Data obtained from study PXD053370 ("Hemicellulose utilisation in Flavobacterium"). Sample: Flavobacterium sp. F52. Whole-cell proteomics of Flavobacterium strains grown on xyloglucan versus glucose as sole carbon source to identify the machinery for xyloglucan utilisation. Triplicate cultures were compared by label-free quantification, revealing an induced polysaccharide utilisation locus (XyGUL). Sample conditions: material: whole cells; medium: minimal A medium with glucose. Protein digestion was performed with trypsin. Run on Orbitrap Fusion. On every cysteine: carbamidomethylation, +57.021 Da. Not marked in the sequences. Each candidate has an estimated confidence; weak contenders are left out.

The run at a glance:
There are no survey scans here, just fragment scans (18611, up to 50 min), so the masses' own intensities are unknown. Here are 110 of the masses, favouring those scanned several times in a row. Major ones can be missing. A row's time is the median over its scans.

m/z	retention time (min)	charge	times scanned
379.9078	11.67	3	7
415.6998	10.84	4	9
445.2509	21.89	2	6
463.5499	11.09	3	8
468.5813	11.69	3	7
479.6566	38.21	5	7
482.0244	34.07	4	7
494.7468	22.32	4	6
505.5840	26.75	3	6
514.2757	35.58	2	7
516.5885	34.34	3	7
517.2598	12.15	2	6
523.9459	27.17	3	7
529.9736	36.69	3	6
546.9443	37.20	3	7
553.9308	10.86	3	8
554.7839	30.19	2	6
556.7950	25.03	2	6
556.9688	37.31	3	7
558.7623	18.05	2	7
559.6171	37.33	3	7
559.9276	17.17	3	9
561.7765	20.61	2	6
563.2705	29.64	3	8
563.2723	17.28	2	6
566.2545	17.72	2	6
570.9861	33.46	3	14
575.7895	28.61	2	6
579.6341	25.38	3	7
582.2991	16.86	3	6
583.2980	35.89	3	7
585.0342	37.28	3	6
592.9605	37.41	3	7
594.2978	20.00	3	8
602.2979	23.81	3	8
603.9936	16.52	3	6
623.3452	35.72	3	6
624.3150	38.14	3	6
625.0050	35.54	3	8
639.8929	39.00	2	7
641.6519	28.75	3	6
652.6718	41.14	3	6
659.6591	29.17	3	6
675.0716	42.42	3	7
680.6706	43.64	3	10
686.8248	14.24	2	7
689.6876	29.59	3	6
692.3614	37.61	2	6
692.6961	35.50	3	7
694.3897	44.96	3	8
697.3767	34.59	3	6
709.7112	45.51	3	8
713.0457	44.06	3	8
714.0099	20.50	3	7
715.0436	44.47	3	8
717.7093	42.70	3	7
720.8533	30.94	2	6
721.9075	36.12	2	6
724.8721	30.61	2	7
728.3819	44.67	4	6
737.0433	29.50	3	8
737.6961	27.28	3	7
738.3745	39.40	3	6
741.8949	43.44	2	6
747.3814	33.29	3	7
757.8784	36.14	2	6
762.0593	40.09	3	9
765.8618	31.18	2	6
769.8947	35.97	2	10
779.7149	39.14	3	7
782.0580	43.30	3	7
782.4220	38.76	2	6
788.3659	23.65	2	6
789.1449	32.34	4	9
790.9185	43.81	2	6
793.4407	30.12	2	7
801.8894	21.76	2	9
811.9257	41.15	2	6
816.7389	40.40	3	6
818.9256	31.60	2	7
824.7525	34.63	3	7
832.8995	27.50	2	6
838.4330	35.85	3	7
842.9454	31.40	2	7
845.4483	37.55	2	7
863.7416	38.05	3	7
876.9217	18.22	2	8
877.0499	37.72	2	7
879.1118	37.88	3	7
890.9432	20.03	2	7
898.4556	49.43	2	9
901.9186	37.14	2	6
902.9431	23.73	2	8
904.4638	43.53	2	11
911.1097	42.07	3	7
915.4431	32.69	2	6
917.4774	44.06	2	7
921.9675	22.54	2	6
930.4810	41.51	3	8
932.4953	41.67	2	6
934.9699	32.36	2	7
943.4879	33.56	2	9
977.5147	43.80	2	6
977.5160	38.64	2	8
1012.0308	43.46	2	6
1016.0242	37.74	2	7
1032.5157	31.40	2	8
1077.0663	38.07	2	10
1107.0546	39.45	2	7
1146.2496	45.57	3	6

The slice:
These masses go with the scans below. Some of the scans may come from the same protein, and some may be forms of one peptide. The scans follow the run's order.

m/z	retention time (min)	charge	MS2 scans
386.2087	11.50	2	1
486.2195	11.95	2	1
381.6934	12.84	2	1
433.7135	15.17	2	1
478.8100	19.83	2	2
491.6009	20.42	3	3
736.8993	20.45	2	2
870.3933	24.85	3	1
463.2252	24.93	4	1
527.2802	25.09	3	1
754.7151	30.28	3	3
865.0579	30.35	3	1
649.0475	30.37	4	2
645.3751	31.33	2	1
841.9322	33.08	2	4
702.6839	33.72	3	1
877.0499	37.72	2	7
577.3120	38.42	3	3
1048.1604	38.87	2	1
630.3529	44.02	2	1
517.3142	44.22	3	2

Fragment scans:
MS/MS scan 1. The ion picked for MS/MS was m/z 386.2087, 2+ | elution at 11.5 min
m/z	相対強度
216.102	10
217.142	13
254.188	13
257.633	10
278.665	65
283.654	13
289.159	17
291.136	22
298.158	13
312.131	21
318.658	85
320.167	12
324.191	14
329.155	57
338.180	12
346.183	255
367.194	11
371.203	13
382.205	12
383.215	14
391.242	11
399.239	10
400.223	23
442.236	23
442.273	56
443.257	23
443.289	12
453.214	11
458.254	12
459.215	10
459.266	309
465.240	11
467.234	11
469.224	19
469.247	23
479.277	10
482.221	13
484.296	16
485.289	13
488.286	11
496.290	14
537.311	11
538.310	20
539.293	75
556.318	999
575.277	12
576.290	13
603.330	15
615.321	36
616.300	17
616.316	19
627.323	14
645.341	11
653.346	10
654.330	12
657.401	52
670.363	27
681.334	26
Sequences that fit:
#1 TNPIGNR (99%)
Protein: Small ribosomal subunit protein uS3 (rpsC, A0A1G5J7G8, Flavobacterium anhuiense)
Labelled peaks: 278.665 is y5 2+, 289.159 is y2, 329.155 is y3-NH3, 346.183 is y3, 382.205 is int(NPIG), 442.236 is y4-NH3, 459.266 is y4, 465.240 is b5-H2O, 539.293 is y5-NH3, 556.318 is y5, 653.346 is y6-NH3, 670.363 is y6

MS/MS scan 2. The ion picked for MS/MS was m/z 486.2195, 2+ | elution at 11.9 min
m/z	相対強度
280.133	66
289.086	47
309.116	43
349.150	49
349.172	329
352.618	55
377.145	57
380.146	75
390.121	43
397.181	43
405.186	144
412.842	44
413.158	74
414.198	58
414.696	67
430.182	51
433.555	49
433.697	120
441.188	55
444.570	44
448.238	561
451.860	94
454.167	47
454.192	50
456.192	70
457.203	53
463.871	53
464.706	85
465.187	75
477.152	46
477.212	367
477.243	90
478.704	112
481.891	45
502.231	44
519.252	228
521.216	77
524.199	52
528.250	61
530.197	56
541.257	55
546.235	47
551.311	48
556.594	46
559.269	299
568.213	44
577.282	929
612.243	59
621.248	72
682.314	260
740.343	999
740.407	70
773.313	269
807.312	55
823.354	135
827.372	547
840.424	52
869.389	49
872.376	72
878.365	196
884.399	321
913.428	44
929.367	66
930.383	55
Sequences that fit:
#1 SGSYEVSDK (99%)
Protein: Chemotaxis protein MotB (motB, A0A1G5FXW6, Flavobacterium anhuiense)
Labelled peaks: 349.172 is y3, 377.145 is b4-H2O, 380.146 is int(SYE), 405.186 is y7-H2O 2+, 414.198 is y7 2+, 433.697 is y8-H2O 2+, 448.238 is y4, 477.212 is parent-H2O 2+, 524.199 is b5, 559.269 is y5-H2O, 577.282 is y5, 740.343 is y6, 807.312 is b8-H2O, 827.372 is y7, 884.399 is y8

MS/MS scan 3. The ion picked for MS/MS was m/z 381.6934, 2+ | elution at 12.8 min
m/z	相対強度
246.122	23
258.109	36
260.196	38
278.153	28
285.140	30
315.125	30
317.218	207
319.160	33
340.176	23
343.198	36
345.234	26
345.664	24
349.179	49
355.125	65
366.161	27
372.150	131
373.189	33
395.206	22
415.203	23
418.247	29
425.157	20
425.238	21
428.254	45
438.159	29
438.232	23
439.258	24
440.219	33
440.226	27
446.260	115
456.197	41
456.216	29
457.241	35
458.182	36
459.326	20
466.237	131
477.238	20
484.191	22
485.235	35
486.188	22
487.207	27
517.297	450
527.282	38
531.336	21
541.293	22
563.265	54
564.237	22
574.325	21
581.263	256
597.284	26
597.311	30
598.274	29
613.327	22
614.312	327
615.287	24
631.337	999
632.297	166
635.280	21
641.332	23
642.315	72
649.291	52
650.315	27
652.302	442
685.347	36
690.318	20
Sequences that fit:
#1 MNAEGIK (99%)
Protein: Small ribosomal subunit protein uS3 (rpsC, A0A1G5J7G8, Flavobacterium anhuiense)
Labelled peaks: 258.109 is int(AEG), 260.196 is y2, 317.218 is y3, 372.150 is int(NAEG), 428.254 is y4-H2O, 446.260 is y4, 517.297 is y5, 613.327 is y6-H2O, 614.312 is y6-NH3, 631.337 is y6

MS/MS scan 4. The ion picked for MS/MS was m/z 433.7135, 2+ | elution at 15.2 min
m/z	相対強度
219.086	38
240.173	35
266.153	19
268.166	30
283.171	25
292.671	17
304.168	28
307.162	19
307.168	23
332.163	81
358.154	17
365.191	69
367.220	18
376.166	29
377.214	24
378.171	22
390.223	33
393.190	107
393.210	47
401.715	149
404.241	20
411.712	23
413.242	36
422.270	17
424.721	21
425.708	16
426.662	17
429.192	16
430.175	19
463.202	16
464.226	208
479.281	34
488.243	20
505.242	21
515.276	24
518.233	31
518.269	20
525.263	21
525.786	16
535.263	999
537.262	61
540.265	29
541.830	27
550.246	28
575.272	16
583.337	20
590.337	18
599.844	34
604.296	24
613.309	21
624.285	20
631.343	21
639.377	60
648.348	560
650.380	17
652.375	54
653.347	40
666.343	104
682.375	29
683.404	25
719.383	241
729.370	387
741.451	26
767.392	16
Sequences that fit:
#1 M(ox)AIAASMR (99%)
Protein: Small ribosomal subunit protein uS3 (rpsC, A0A1G5J7G8, Flavobacterium anhuiense)
Labelled peaks: 268.166 is b3-CH4SO, 304.168 is a3, 332.163 is b3, 376.166 is y3-NH3, 393.190 is y3, 401.715 is parent-CH4SO 2+, 464.226 is y4, 518.233 is y5-NH3, 535.263 is y5, 648.348 is y6, 719.383 is y7

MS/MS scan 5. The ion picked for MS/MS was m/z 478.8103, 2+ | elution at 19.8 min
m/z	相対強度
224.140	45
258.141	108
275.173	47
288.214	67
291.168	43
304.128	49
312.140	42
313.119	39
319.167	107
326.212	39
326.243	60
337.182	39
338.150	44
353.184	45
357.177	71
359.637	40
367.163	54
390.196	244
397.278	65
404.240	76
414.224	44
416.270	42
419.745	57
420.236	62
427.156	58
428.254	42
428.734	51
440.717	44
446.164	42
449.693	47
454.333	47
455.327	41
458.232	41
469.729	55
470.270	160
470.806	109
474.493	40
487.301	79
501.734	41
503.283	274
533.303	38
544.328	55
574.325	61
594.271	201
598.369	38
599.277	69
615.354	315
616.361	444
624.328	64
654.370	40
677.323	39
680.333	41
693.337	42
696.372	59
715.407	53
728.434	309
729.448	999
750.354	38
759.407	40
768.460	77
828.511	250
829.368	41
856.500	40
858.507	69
Sequences that fit:
#1 KVLLIGADK (99%)
Protein: Beta-ketoacyl-[acyl-carrier-protein] synthase III (fabH, A0ABY0M2P7, Flavobacterium anhuiense)
Labelled peaks: 326.243 is int(VLL), 357.177 is int(IGAD), 390.196 is y4, 397.278 is int(LLIG), 454.333 is b4, 503.283 is y5, 616.361 is y6, 729.448 is y7, 828.511 is y8

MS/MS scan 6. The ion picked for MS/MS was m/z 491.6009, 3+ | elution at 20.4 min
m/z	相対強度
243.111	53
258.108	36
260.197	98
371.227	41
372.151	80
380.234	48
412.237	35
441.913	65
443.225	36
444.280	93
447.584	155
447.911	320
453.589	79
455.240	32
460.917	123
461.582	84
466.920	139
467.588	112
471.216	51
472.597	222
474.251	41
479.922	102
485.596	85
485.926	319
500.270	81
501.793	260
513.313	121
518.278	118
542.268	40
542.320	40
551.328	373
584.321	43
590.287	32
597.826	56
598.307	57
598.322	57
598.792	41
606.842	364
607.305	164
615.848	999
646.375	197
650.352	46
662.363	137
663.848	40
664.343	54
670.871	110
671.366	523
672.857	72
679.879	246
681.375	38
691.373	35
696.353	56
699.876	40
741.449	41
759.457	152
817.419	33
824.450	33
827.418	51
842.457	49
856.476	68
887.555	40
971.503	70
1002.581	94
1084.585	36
Sequences that fit:
#1 GGQEVDKLKEELK (99%)
Protein: Small ribosomal subunit protein uS3 (rpsC, A0A1G5J7G8, Flavobacterium anhuiense)
Labelled peaks: 243.111 is b3, 258.108 is int(QE), 260.197 is y2, 371.227 is y3-H2O, 372.151 is b4, 380.234 is y6 2+, 443.225 is a5, 444.280 is y7 2+, 453.589 is y11 3+, 471.216 is b5, 472.597 is y12 3+, 485.596 is parent-H2O 3+, 485.926 is parent-NH3 3+, 500.270 is y4-H2O, 501.793 is y8 2+, 518.278 is y4, 542.320 is y9-H2O 2+, 551.328 is y9 2+, 598.307 is b11-H2O 2+, 598.792 is b11-NH3 2+, 606.842 is y10-H2O 2+, 607.305 is b11 2+, 615.848 is y10 2+, 646.375 is y5, 663.848 is b12 2+, 664.343 is b12 2+ 13C, 670.871 is y11-H2O 2+, 671.366 is y11-NH3 2+, 679.879 is y11 2+, 699.876 is y12-NH3 2+, 741.449 is y6-H2O, 759.457 is y6, 827.418 is b8, 887.555 is y7, 1002.581 is y8

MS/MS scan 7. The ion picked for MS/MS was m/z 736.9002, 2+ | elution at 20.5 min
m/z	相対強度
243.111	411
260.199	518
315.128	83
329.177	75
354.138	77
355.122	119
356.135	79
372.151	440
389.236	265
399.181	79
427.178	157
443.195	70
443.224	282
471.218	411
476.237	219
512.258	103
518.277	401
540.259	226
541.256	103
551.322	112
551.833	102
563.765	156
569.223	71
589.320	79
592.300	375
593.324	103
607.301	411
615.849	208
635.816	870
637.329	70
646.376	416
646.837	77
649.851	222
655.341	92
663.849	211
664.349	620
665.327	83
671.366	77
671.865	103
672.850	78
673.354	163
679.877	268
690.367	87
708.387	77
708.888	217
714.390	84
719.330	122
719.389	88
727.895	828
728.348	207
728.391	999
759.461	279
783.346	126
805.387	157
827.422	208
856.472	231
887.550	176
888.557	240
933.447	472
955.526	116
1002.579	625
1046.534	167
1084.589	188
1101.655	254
Same neutral mass as scan 6, in a different charge state and at about the same time. Recurring here: that scan's y4, y5, y6, y7, y8, y9 2+, y10 2+ and y11 2+.
Sequences that fit:
#1 GGQEVDKLKEELK (99%)
Protein: Small ribosomal subunit protein uS3 (rpsC, A0A1G5J7G8, Flavobacterium anhuiense)
Labelled peaks: 243.111 is b3, 260.199 is y2, 315.128 is int(GQE), 354.138 is b4-H2O, 355.122 is b4-NH3, 372.151 is b4, 389.236 is y3, 443.224 is a5, 471.218 is b5, 518.277 is y4, 551.322 is y9 2+, 569.223 is b6-NH3, 607.301 is b11 2+, 615.849 is y10 2+, 646.376 is y5, 655.341 is b12-NH3 2+, 663.849 is b12 2+, 671.366 is y11-NH3 2+, 671.865 is y11-NH3 2+ 13C, 679.877 is y11 2+, 708.387 is y12 2+, 727.895 is parent-H2O 2+, 728.391 is parent-NH3 2+, 759.461 is y6, 827.422 is b8, 887.550 is y7, 955.526 is b9, 1002.579 is y8, 1101.655 is y9

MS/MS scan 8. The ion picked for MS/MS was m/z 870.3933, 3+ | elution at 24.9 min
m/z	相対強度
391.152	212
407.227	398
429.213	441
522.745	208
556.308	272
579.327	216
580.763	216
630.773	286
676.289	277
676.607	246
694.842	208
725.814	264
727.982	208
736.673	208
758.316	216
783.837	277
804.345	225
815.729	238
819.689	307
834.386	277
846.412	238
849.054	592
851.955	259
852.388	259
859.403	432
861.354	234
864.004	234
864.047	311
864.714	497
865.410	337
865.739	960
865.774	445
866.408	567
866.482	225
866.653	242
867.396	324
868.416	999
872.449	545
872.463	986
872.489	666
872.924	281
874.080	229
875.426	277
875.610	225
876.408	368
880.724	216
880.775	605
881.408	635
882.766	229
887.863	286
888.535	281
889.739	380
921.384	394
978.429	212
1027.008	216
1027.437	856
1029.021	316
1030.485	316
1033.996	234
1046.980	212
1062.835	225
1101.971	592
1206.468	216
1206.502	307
Sequences that fit:
#1 VVNDKPDFECM(ox)VEGHTDNVPYK (90%)
Protein: Chemotaxis protein MotB (motB, A0A1G5FXW6, Flavobacterium anhuiense)
Labelled peaks: 407.227 is y3, 522.745 is b9 2+, 556.308 is b5, 676.289 is b11 2+, 725.814 is b12 2+, 804.345 is y20 3+, 849.054 is parent-CH4SO 3+, 864.714 is parent-NH3 3+, 921.384 is y15 2+, 1027.437 is y17 2+, 1030.485 is y9, 1101.971 is b19 2+

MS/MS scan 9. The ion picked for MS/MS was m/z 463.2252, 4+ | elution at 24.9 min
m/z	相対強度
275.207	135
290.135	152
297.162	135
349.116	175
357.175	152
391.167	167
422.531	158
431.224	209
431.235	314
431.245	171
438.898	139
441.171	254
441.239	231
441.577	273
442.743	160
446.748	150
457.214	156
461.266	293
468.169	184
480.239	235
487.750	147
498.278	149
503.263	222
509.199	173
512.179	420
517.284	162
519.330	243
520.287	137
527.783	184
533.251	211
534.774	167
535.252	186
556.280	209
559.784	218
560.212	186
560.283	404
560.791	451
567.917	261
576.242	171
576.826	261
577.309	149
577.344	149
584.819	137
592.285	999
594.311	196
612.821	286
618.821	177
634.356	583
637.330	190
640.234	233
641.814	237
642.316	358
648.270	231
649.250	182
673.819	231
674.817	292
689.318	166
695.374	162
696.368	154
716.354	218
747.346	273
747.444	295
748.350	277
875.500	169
Sequences that fit:
#1 IDQFYDM(ox)IEKEM(ox)KK (90%)
Protein: Chemotaxis protein MotB (motB, A0A1G5FXW6, Flavobacterium anhuiense)
Labelled peaks: 275.207 is y2, 357.175 is b3, 534.774 is y8 2+, 560.283 is y9-CH4SO 2+, 592.285 is y9 2+, 641.814 is y10-CH4SO 2+, 642.316 is y10-CH4SO 2+ 13C, 673.819 is y10 2+, 747.346 is y11 2+
Probably co-isolated: SM(ox)NYQLDLMKK (3+, m/z 462.89): 349.116 is b3, 512.179 is b4, 519.330 is y4, 634.356 is y5, 640.234 is b5, 747.444 is y6, 875.500 is y7

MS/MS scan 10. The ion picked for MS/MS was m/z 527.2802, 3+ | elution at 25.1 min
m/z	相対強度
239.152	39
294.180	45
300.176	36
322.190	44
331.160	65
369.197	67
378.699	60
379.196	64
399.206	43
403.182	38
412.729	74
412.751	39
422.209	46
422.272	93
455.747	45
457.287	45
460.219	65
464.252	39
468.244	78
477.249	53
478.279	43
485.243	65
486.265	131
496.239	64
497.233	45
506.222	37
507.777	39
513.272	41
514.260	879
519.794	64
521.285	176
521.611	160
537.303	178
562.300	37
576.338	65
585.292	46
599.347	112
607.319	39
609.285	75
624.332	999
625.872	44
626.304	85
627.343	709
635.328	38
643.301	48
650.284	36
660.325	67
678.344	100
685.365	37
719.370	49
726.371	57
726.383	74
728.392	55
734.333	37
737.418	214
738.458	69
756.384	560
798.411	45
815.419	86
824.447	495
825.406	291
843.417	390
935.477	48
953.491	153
Sequences that fit:
#1 NGVLDKETVDKSFK (50%)
#2 VREEIDSLSEKFK (10%)
#3 none of these (40%)
Protein: homoserine dehydrogenase (SAMN02927916_0441, A0ABY0L6G6, Flavobacterium anhuiense), if the peptide is right
Labelled peaks for the first candidate: 294.180 is y2, 331.160 is int(DKS), 378.699 is b7 2+, 412.729 is y7 2+, 468.244 is y8-H2O 2+, 477.249 is y8 2+, 599.347 is a6, 624.332 is y5, 627.343 is b6, 728.392 is a7, 756.384 is b7, 824.447 is y7, 935.477 is y8-H2O, 953.491 is y8

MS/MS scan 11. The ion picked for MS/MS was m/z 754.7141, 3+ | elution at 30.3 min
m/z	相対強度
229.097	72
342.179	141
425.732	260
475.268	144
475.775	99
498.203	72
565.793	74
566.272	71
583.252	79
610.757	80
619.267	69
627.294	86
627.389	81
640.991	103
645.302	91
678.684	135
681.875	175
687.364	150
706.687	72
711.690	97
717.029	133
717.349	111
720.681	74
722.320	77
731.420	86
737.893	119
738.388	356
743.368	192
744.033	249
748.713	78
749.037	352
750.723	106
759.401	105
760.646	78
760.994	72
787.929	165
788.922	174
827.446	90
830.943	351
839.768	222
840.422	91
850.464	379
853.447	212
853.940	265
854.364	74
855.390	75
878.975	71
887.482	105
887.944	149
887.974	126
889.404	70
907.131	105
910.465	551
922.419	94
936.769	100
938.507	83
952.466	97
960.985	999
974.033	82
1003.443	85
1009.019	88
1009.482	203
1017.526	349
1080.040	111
Sequences that fit:
#1 NNLTNQDVDWLVPHQANKR (90%)
Protein: Beta-ketoacyl-[acyl-carrier-protein] synthase III (fabH, A0ABY0M2P7, Flavobacterium anhuiense)
Labelled peaks: 229.097 is b2, 342.179 is b3, 425.732 is y7 2+, 475.268 is y8 2+, 640.991 is y16 3+, 678.684 is y17 3+, 748.713 is parent-H2O 3+, 749.037 is parent-NH3 3+, 850.464 is y7, 853.447 is y14 2+, 887.944 is b15 2+, 910.465 is y15 2+, 952.466 is y16-NH3 2+, 960.985 is y16 2+, 1009.019 is y17-NH3 2+, 1017.526 is y17 2+

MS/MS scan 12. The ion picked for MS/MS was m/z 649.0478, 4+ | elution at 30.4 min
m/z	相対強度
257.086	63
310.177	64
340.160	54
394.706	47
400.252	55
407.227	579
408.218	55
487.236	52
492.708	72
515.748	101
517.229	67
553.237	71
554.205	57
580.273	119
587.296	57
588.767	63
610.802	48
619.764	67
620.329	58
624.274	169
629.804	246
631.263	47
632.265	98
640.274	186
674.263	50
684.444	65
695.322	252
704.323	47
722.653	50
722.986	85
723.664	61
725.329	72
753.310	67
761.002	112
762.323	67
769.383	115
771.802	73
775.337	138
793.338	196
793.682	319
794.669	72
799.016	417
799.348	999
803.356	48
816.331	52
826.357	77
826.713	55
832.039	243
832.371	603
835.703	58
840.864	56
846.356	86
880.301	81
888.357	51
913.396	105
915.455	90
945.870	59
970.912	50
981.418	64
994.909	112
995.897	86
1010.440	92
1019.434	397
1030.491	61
Against scan 8, the neutral mass is about 16.00 Da lighter. The peaks in common include scan 8's y3 and y9. Shifted by that mass, divided by the ion's charge: scan 8's y15 2+ to 913.396, y17 2+ to 1019.434, y20 3+ to 799.016.
Sequences that fit:
#1 VVNDKPDFECMVEGHTDNVPYK (99%)
Protein: Chemotaxis protein MotB (motB, A0A1G5FXW6, Flavobacterium anhuiense)
Labelled peaks: 310.177 is y2, 407.227 is y3, 487.236 is y8 2+, 515.748 is y9 2+, 517.229 is y13 3+, 580.273 is y10 2+, 620.329 is y5, 624.274 is y21 4+, 629.804 is y11 2+, 695.322 is y12 2+, 722.653 is y18 3+, 722.986 is y18 3+ 13C, 761.002 is y19 3+, 775.337 is y13 2+, 799.016 is y20 3+, 799.348 is y20 3+ 13C, 832.039 is y21 3+, 832.371 is y21 3+ 13C, 913.396 is y15 2+, 915.455 is b8, 970.912 is y16 2+, 1010.440 is y17-H2O 2+, 1019.434 is y17 2+, 1030.491 is y9

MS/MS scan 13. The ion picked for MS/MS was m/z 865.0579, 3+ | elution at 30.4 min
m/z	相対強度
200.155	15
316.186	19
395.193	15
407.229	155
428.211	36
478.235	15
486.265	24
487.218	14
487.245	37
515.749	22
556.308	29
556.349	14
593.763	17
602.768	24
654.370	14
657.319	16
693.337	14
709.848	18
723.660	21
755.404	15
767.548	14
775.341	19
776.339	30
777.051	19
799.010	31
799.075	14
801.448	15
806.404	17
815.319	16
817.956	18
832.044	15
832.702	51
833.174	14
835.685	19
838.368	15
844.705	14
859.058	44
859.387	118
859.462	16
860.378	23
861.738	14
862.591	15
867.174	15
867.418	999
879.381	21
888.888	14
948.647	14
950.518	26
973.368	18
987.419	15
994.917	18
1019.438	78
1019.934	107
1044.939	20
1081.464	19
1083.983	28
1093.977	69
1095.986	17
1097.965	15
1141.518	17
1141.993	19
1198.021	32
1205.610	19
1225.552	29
The same neutral mass as scan 12, in a different charge state and at about the same time. Shared peaks include that scan's y3, y8 2+, y9 2+, y13 2+, y17 2+, y20 3+ and y21 3+.
Sequences that fit:
#1 VVNDKPDFECMVEGHTDNVPYK (90%)
Protein: Chemotaxis protein MotB (motB, A0A1G5FXW6, Flavobacterium anhuiense)
Labelled peaks: 407.229 is y3, 428.211 is b4, 478.235 is y8-H2O 2+, 487.245 is y8 2+, 515.749 is y9 2+, 556.308 is b5, 593.763 is b10-H2O 2+, 602.768 is b10 2+, 775.341 is y13 2+, 799.010 is y20 3+, 832.044 is y21 3+, 859.058 is parent-H2O 3+, 859.387 is parent-NH3 3+, 879.381 is b15 2+, 987.419 is b17 2+, 1019.438 is y17 2+, 1019.934 is y17 2+ 13C, 1093.977 is b19 2+, 1141.518 is y10-H2O, 1198.021 is y20 2+

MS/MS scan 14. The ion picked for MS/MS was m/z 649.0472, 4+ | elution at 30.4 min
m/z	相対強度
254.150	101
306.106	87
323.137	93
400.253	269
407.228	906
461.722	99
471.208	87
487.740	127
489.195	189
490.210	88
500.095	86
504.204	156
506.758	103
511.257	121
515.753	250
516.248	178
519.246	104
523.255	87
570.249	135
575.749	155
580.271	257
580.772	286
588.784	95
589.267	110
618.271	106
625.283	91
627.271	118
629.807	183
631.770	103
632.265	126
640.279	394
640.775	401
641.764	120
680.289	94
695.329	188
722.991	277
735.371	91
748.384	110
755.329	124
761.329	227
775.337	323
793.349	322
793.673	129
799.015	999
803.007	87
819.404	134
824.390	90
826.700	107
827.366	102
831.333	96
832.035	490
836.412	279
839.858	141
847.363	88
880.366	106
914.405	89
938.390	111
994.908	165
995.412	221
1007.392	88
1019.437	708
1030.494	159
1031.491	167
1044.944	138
The same precursor as scan 12 and at about the same time. Shared peaks include scan 12's y9 2+, y10 2+, y11 2+, y12 2+, y13 2+, y17 2+, y20 3+ and y21 3+.
Sequences that fit:
#1 VVNDKPDFECMVEGHTDNVPYK (99%)
Protein: Chemotaxis protein MotB (motB, A0A1G5FXW6, Flavobacterium anhuiense)
Labelled peaks: 407.228 is y3, 489.195 is int(PDFE), 515.753 is y9 2+, 580.271 is y10 2+, 580.772 is y10 2+ 13C, 629.807 is y11 2+, 695.329 is y12 2+, 735.371 is y6, 775.337 is y13 2+, 799.015 is y20 3+, 832.035 is y21 3+, 836.412 is y7, 839.858 is y14 2+, 1019.437 is y17 2+, 1030.494 is y9, 1031.491 is y9 13C

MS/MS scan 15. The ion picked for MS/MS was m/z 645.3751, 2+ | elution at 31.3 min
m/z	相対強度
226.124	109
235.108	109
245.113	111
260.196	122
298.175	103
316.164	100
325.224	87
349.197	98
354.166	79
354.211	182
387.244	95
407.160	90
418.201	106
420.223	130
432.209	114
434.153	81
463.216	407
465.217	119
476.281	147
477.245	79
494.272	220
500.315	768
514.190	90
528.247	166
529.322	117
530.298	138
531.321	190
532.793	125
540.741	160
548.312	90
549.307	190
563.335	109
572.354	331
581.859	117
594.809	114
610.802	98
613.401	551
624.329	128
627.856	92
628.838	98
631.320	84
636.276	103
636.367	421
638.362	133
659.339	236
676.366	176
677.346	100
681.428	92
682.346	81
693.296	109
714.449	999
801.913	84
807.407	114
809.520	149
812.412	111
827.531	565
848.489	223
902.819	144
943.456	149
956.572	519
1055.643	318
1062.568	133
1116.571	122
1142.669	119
Sequences that fit:
#1 FSVELTLPQKK (99%)
Labelled peaks: 235.108 is b2, 316.164 is b3-H2O, 354.211 is int(PQK), 463.216 is b4, 500.315 is y4, 613.401 is y5, 636.367 is parent-H2O 2+, 659.339 is b6-H2O, 677.346 is b6, 714.449 is y6, 809.520 is y7-H2O, 827.531 is y7, 956.572 is y8, 1055.643 is y9, 1142.669 is y10

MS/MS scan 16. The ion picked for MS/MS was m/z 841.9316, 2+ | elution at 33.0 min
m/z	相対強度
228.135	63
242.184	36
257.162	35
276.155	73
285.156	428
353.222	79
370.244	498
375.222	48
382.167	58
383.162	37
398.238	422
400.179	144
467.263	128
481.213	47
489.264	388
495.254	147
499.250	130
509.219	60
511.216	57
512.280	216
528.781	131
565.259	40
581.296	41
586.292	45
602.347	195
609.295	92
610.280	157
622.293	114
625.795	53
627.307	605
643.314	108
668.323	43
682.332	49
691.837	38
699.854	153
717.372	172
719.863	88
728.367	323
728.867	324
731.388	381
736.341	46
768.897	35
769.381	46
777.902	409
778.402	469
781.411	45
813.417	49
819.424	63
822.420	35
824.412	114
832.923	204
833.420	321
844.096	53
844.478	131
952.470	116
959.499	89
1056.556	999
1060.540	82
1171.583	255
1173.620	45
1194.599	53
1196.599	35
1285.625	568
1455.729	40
Sequences that fit:
#1 GAVGINDPDIEINVEK (99%)
Protein: Chemotaxis protein MotB (motB, A0A1G5FXW6, Flavobacterium anhuiense)
Labelled peaks: 228.135 is b3, 257.162 is a4, 276.155 is y2, 285.156 is b4, 370.244 is a5, 375.222 is y3, 398.238 is b5, 400.179 is int(GIND), 489.264 is y4, 495.254 is b6-NH3, 512.280 is b6, 528.781 is y9 2+, 586.292 is y10 2+, 602.347 is y5, 609.295 is b7-H2O, 610.280 is b7-NH3, 627.307 is b7, 643.314 is y11 2+, 699.854 is y12 2+, 719.863 is y13-NH3 2+, 728.367 is y13 2+, 728.867 is y13 2+ 13C, 731.388 is y6, 768.897 is y14-H2O 2+, 769.381 is y14-NH3 2+, 777.902 is y14 2+, 778.402 is y14 2+ 13C, 813.417 is y15 2+, 832.923 is parent-H2O 2+, 833.420 is parent-NH3 2+, 844.478 is y7, 952.470 is b10, 959.499 is y8, 1056.556 is y9, 1171.583 is y10, 1194.599 is b12, 1285.625 is y11, 1455.729 is y13

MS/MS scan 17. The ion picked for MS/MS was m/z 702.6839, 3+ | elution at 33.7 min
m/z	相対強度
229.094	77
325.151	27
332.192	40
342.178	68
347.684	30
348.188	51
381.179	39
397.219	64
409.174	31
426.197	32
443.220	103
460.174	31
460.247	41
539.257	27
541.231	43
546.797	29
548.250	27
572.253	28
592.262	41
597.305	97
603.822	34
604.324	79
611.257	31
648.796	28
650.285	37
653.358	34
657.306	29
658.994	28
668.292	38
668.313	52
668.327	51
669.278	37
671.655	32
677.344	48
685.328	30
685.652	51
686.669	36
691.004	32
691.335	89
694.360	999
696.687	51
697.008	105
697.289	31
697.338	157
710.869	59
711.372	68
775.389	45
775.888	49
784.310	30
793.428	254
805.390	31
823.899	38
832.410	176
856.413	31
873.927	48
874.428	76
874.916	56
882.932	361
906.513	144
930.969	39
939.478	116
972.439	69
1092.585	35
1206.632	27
Compared with scan 11, this peptide measures about 156.09 Da lighter. Shared peaks include scan 11's b2 and b3. Shifted by that mass, divided by the ion's charge: scan 11's y7 to 694.360 (y6 here), y7 2+ to 347.684 (y6 2+ here), y8 2+ to 397.219 (y7 2+ here), y14 2+ to 775.389 (y13 2+ here), y15 2+ to 832.410 (y14 2+ here).
Sequences that fit:
#1 NNLTNQDVDWLVPHQANK (99%)
Protein: Beta-ketoacyl-[acyl-carrier-protein] synthase III (fabH, A0ABY0M2P7, Flavobacterium anhuiense)
Labelled peaks: 229.094 is b2, 325.151 is b3-NH3, 332.192 is y3, 342.178 is b3, 347.684 is y6 2+, 397.219 is y7 2+, 426.197 is b4-NH3, 443.220 is b4, 460.247 is y4, 539.257 is b5-H2O, 546.797 is y9 2+, 597.305 is y5, 604.324 is y10 2+, 668.292 is b6-NH3, 677.344 is y6-NH3, 685.328 is b6, 694.360 is y6, 696.687 is parent-H2O 3+, 697.008 is parent-NH3 3+, 697.338 is parent-NH3 3+ 13C, 711.372 is y12 2+, 775.389 is y13 2+, 775.888 is y13 2+ 13C, 793.428 is y7, 823.899 is b14 2+, 832.410 is y14 2+, 873.927 is y15-H2O 2+, 874.428 is y15-NH3 2+, 882.932 is y15 2+, 906.513 is y8, 930.969 is y16-NH3 2+, 939.478 is y16 2+, 1092.585 is y9

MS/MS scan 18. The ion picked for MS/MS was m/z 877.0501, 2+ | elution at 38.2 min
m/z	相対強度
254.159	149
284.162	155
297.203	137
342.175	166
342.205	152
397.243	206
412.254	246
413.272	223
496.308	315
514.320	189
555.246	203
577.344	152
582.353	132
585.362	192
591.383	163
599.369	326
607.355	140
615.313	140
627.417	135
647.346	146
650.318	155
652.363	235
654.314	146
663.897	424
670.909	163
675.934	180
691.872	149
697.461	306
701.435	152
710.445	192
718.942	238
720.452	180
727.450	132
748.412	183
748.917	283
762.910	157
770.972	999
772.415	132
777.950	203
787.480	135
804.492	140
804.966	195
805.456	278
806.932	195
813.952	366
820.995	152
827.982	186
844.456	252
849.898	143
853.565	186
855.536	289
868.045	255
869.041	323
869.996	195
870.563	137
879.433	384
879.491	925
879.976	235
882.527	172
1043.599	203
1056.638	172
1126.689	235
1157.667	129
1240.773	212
Sequences that fit:
#1 LVTVTITTARPGIIIGK (99%)
Protein: Small ribosomal subunit protein uS3 (rpsC, A0A1G5J7G8, Flavobacterium anhuiense)
Labelled peaks: 413.272 is b4, 496.308 is b5-H2O, 514.320 is b5, 577.344 is b11 2+, 627.417 is b6, 670.909 is y13 2+, 697.461 is y7, 710.445 is b7-H2O, 718.942 is b14 2+, 720.452 is y14 2+, 770.972 is y15 2+, 853.565 is y8, 868.045 is parent-H2O 2+, 882.527 is b9-H2O, 1056.638 is b10, 1126.689 is y11

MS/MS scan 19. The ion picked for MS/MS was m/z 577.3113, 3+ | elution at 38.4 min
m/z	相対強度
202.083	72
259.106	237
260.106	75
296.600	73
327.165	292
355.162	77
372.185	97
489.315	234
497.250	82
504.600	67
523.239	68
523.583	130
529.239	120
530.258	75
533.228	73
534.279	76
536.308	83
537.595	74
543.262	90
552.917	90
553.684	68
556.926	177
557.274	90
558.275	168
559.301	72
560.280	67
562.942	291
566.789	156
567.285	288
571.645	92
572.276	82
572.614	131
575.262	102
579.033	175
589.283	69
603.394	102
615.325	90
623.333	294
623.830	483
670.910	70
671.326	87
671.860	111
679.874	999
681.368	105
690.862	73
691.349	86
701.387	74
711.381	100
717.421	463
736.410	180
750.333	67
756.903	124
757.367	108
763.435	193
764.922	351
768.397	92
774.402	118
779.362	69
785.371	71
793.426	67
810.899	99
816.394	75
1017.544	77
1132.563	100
Sequences that fit:
#1 SNGIILDNWDLSVKR (99%)
Protein: Chemotaxis protein MotB (motB, A0A1G5FXW6, Flavobacterium anhuiense)
Labelled peaks: 202.083 is b2, 259.106 is b3, 355.162 is b4-NH3, 372.185 is b4, 489.315 is y4, 529.239 is int(LDNW), 558.275 is y9-NH3 2+, 566.789 is y9 2+, 571.645 is parent-NH3 3+, 623.333 is y10 2+, 679.874 is y11 2+, 717.421 is y6, 736.410 is y12 2+, 764.922 is y13 2+, 1017.544 is y8, 1132.563 is y9

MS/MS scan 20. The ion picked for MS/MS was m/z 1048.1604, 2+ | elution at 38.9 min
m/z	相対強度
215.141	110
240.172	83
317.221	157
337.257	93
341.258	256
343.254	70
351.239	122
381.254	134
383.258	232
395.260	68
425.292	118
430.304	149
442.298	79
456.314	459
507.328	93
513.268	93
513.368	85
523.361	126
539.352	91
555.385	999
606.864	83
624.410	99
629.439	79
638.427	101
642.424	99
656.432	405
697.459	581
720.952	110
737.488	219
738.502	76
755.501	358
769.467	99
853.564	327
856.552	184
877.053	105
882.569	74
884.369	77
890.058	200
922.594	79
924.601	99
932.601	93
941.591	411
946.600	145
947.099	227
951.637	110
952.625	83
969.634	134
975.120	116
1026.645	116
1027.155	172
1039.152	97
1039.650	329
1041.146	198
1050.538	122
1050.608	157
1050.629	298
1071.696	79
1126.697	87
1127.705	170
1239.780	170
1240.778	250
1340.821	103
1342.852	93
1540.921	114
Relative to scan 18, the neutral mass is about 342.22 Da heavier. Shared peaks include that scan's y7, y8 and y11. Moved by the same mass, divided by the ion's charge: that scan's b4 to 755.501 (b7 here), b5 to 856.552 (b8 here), b6 to 969.634 (b9 here), b14 2+ to 890.058 (b17 2+ here).
Sequences that fit:
#1 TLKLVTVTITTARPGIIIGK (99%)
Protein: Small ribosomal subunit protein uS3 (rpsC, A0A1G5J7G8, Flavobacterium anhuiense)
Labelled peaks: 215.141 is b2, 317.221 is y3, 341.258 is int(KLV), 430.304 is y4, 456.314 is b4, 555.385 is b5, 638.427 is b6-H2O, 656.432 is b6, 697.459 is y7, 737.488 is b7-H2O, 755.501 is b7, 853.564 is y8, 856.552 is b8, 877.053 is y17 2+, 890.058 is b17 2+, 924.601 is y9, 932.601 is y18-NH3 2+, 946.600 is b18 2+, 947.099 is b18 2+ 13C, 951.637 is b9-H2O, 952.625 is b9-NH3, 969.634 is b9, 975.120 is b19 2+, 1039.152 is parent-H2O 2+, 1039.650 is parent-NH3 2+, 1126.697 is y11, 1239.780 is y12, 1240.778 is y12 13C, 1340.821 is y13, 1540.921 is y15

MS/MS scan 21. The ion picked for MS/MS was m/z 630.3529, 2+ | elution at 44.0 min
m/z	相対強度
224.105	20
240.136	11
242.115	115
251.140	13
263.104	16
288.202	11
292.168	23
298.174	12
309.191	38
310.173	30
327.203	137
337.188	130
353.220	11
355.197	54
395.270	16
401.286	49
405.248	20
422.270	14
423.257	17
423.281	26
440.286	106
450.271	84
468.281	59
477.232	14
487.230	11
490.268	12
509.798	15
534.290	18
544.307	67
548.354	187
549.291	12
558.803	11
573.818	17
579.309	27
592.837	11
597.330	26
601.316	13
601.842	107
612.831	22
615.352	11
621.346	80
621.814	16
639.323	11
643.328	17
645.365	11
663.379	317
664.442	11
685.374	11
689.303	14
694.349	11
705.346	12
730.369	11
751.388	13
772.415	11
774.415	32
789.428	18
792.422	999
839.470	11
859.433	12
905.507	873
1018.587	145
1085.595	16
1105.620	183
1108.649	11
Sequences that fit:
#1 GPSLLEDFILR (99%)
Protein: Catalase (SAMN02927916_2830, A0ABY0LUA0, Flavobacterium anhuiense)
Labelled peaks: 224.105 is b3-H2O, 242.115 is b3, 263.104 is int(DF), 288.202 is y2, 298.174 is int(PSL), 327.203 is a4, 337.188 is b4-H2O, 355.197 is b4, 401.286 is y3, 440.286 is a5, 450.271 is b5-H2O, 468.281 is b5, 509.798 is y8 2+, 544.307 is y9-H2O 2+, 548.354 is y4, 579.309 is b6-H2O, 592.837 is y10-H2O 2+, 597.330 is b6, 601.842 is y10 2+, 621.346 is parent-H2O 2+, 645.365 is y5-H2O, 663.379 is y5, 774.415 is y6-H2O, 792.422 is y6, 905.507 is y7, 1018.587 is y8, 1085.595 is b10, 1105.620 is y9

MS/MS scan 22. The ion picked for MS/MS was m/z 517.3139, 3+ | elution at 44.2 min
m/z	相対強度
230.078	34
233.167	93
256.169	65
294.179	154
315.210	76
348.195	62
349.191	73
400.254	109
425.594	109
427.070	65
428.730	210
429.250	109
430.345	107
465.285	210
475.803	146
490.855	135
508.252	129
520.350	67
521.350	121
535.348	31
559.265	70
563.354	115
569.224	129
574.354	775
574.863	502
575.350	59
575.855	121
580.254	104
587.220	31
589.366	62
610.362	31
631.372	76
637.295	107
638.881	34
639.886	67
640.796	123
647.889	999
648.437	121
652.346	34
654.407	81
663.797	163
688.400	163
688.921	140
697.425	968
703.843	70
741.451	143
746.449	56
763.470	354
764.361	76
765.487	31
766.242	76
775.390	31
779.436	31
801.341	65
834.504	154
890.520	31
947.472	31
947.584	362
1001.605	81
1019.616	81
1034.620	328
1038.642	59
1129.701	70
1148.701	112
Sequences that fit:
#1 GVVFISIADKLLFK (99%)
Protein: Chemotaxis protein MotB (motB, A0A1G5FXW6, Flavobacterium anhuiense)
Labelled peaks: 256.169 is b3, 294.179 is y2, 465.285 is y8-H2O 2+, 520.350 is y4, 574.354 is y10 2+, 638.881 is y11-H2O 2+, 647.889 is y11 2+, 648.437 is y5, 688.921 is y12-NH3 2+, 697.425 is y12 2+, 746.449 is y6-NH3, 763.470 is y6, 834.504 is y7, 947.584 is y8, 1034.620 is y9, 1129.701 is y10-H2O

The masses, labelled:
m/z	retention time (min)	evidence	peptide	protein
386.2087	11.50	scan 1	TNPIGNR	rpsC
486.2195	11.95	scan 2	SGSYEVSDK	motB
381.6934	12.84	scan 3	MNAEGIK	rpsC
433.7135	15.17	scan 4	M(ox)AIAASMR	rpsC
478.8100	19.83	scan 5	KVLLIGADK	fabH
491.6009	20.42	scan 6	GGQEVDKLKEELK	rpsC
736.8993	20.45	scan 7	GGQEVDKLKEELK	rpsC
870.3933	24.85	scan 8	VVNDKPDFECM(ox)VEGHTDNVPYK	motB
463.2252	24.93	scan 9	IDQFYDM(ox)IEKEM(ox)KK	motB
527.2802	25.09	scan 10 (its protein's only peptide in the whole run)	NGVLDKETVDKSFK (only a guess)	homoserine dehydrogenase (A0ABY0L6G6), if the peptide is right (rests on one peptide)
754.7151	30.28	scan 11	NNLTNQDVDWLVPHQANKR	fabH
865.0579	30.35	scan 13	VVNDKPDFECMVEGHTDNVPYK	motB
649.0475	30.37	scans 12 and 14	VVNDKPDFECMVEGHTDNVPYK	motB
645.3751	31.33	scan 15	FSVELTLPQKK	-
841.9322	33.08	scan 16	GAVGINDPDIEINVEK	motB
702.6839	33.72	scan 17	NNLTNQDVDWLVPHQANK	fabH
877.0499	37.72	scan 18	LVTVTITTARPGIIIGK	rpsC
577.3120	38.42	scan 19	SNGIILDNWDLSVKR	motB
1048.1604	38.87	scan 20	TLKLVTVTITTARPGIIIGK	rpsC
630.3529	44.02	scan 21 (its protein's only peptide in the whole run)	GPSLLEDFILR	Catalase (A0ABY0LUA0) (rests on one peptide)
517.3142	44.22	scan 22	GVVFISIADKLLFK	motB

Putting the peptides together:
- Scans 1, 3, 4, 6, 7, 18 and 20: 6 peptides of Small ribosomal subunit protein uS3 (rpsC, A0A1G5J7G8, Flavobacterium anhuiense). These scans cover residues 5-11, 59-91 and 135-149 of its 252 residues.
- Scans 2, 8, 9, 12, 13, 14, 16, 19 and 22: 6 peptides of Chemotaxis protein MotB (motB, A0A1G5FXW6, Flavobacterium anhuiense). These scans cover residues 123-161, 172-208 and 261-274 of its 277 residues.
- Scans 5, 11 and 17: 3 peptides of Beta-ketoacyl-[acyl-carrier-protein] synthase III (fabH, A0ABY0M2P7, Flavobacterium anhuiense). These scans cover residues 137-145 and 243-261 of its 332 residues.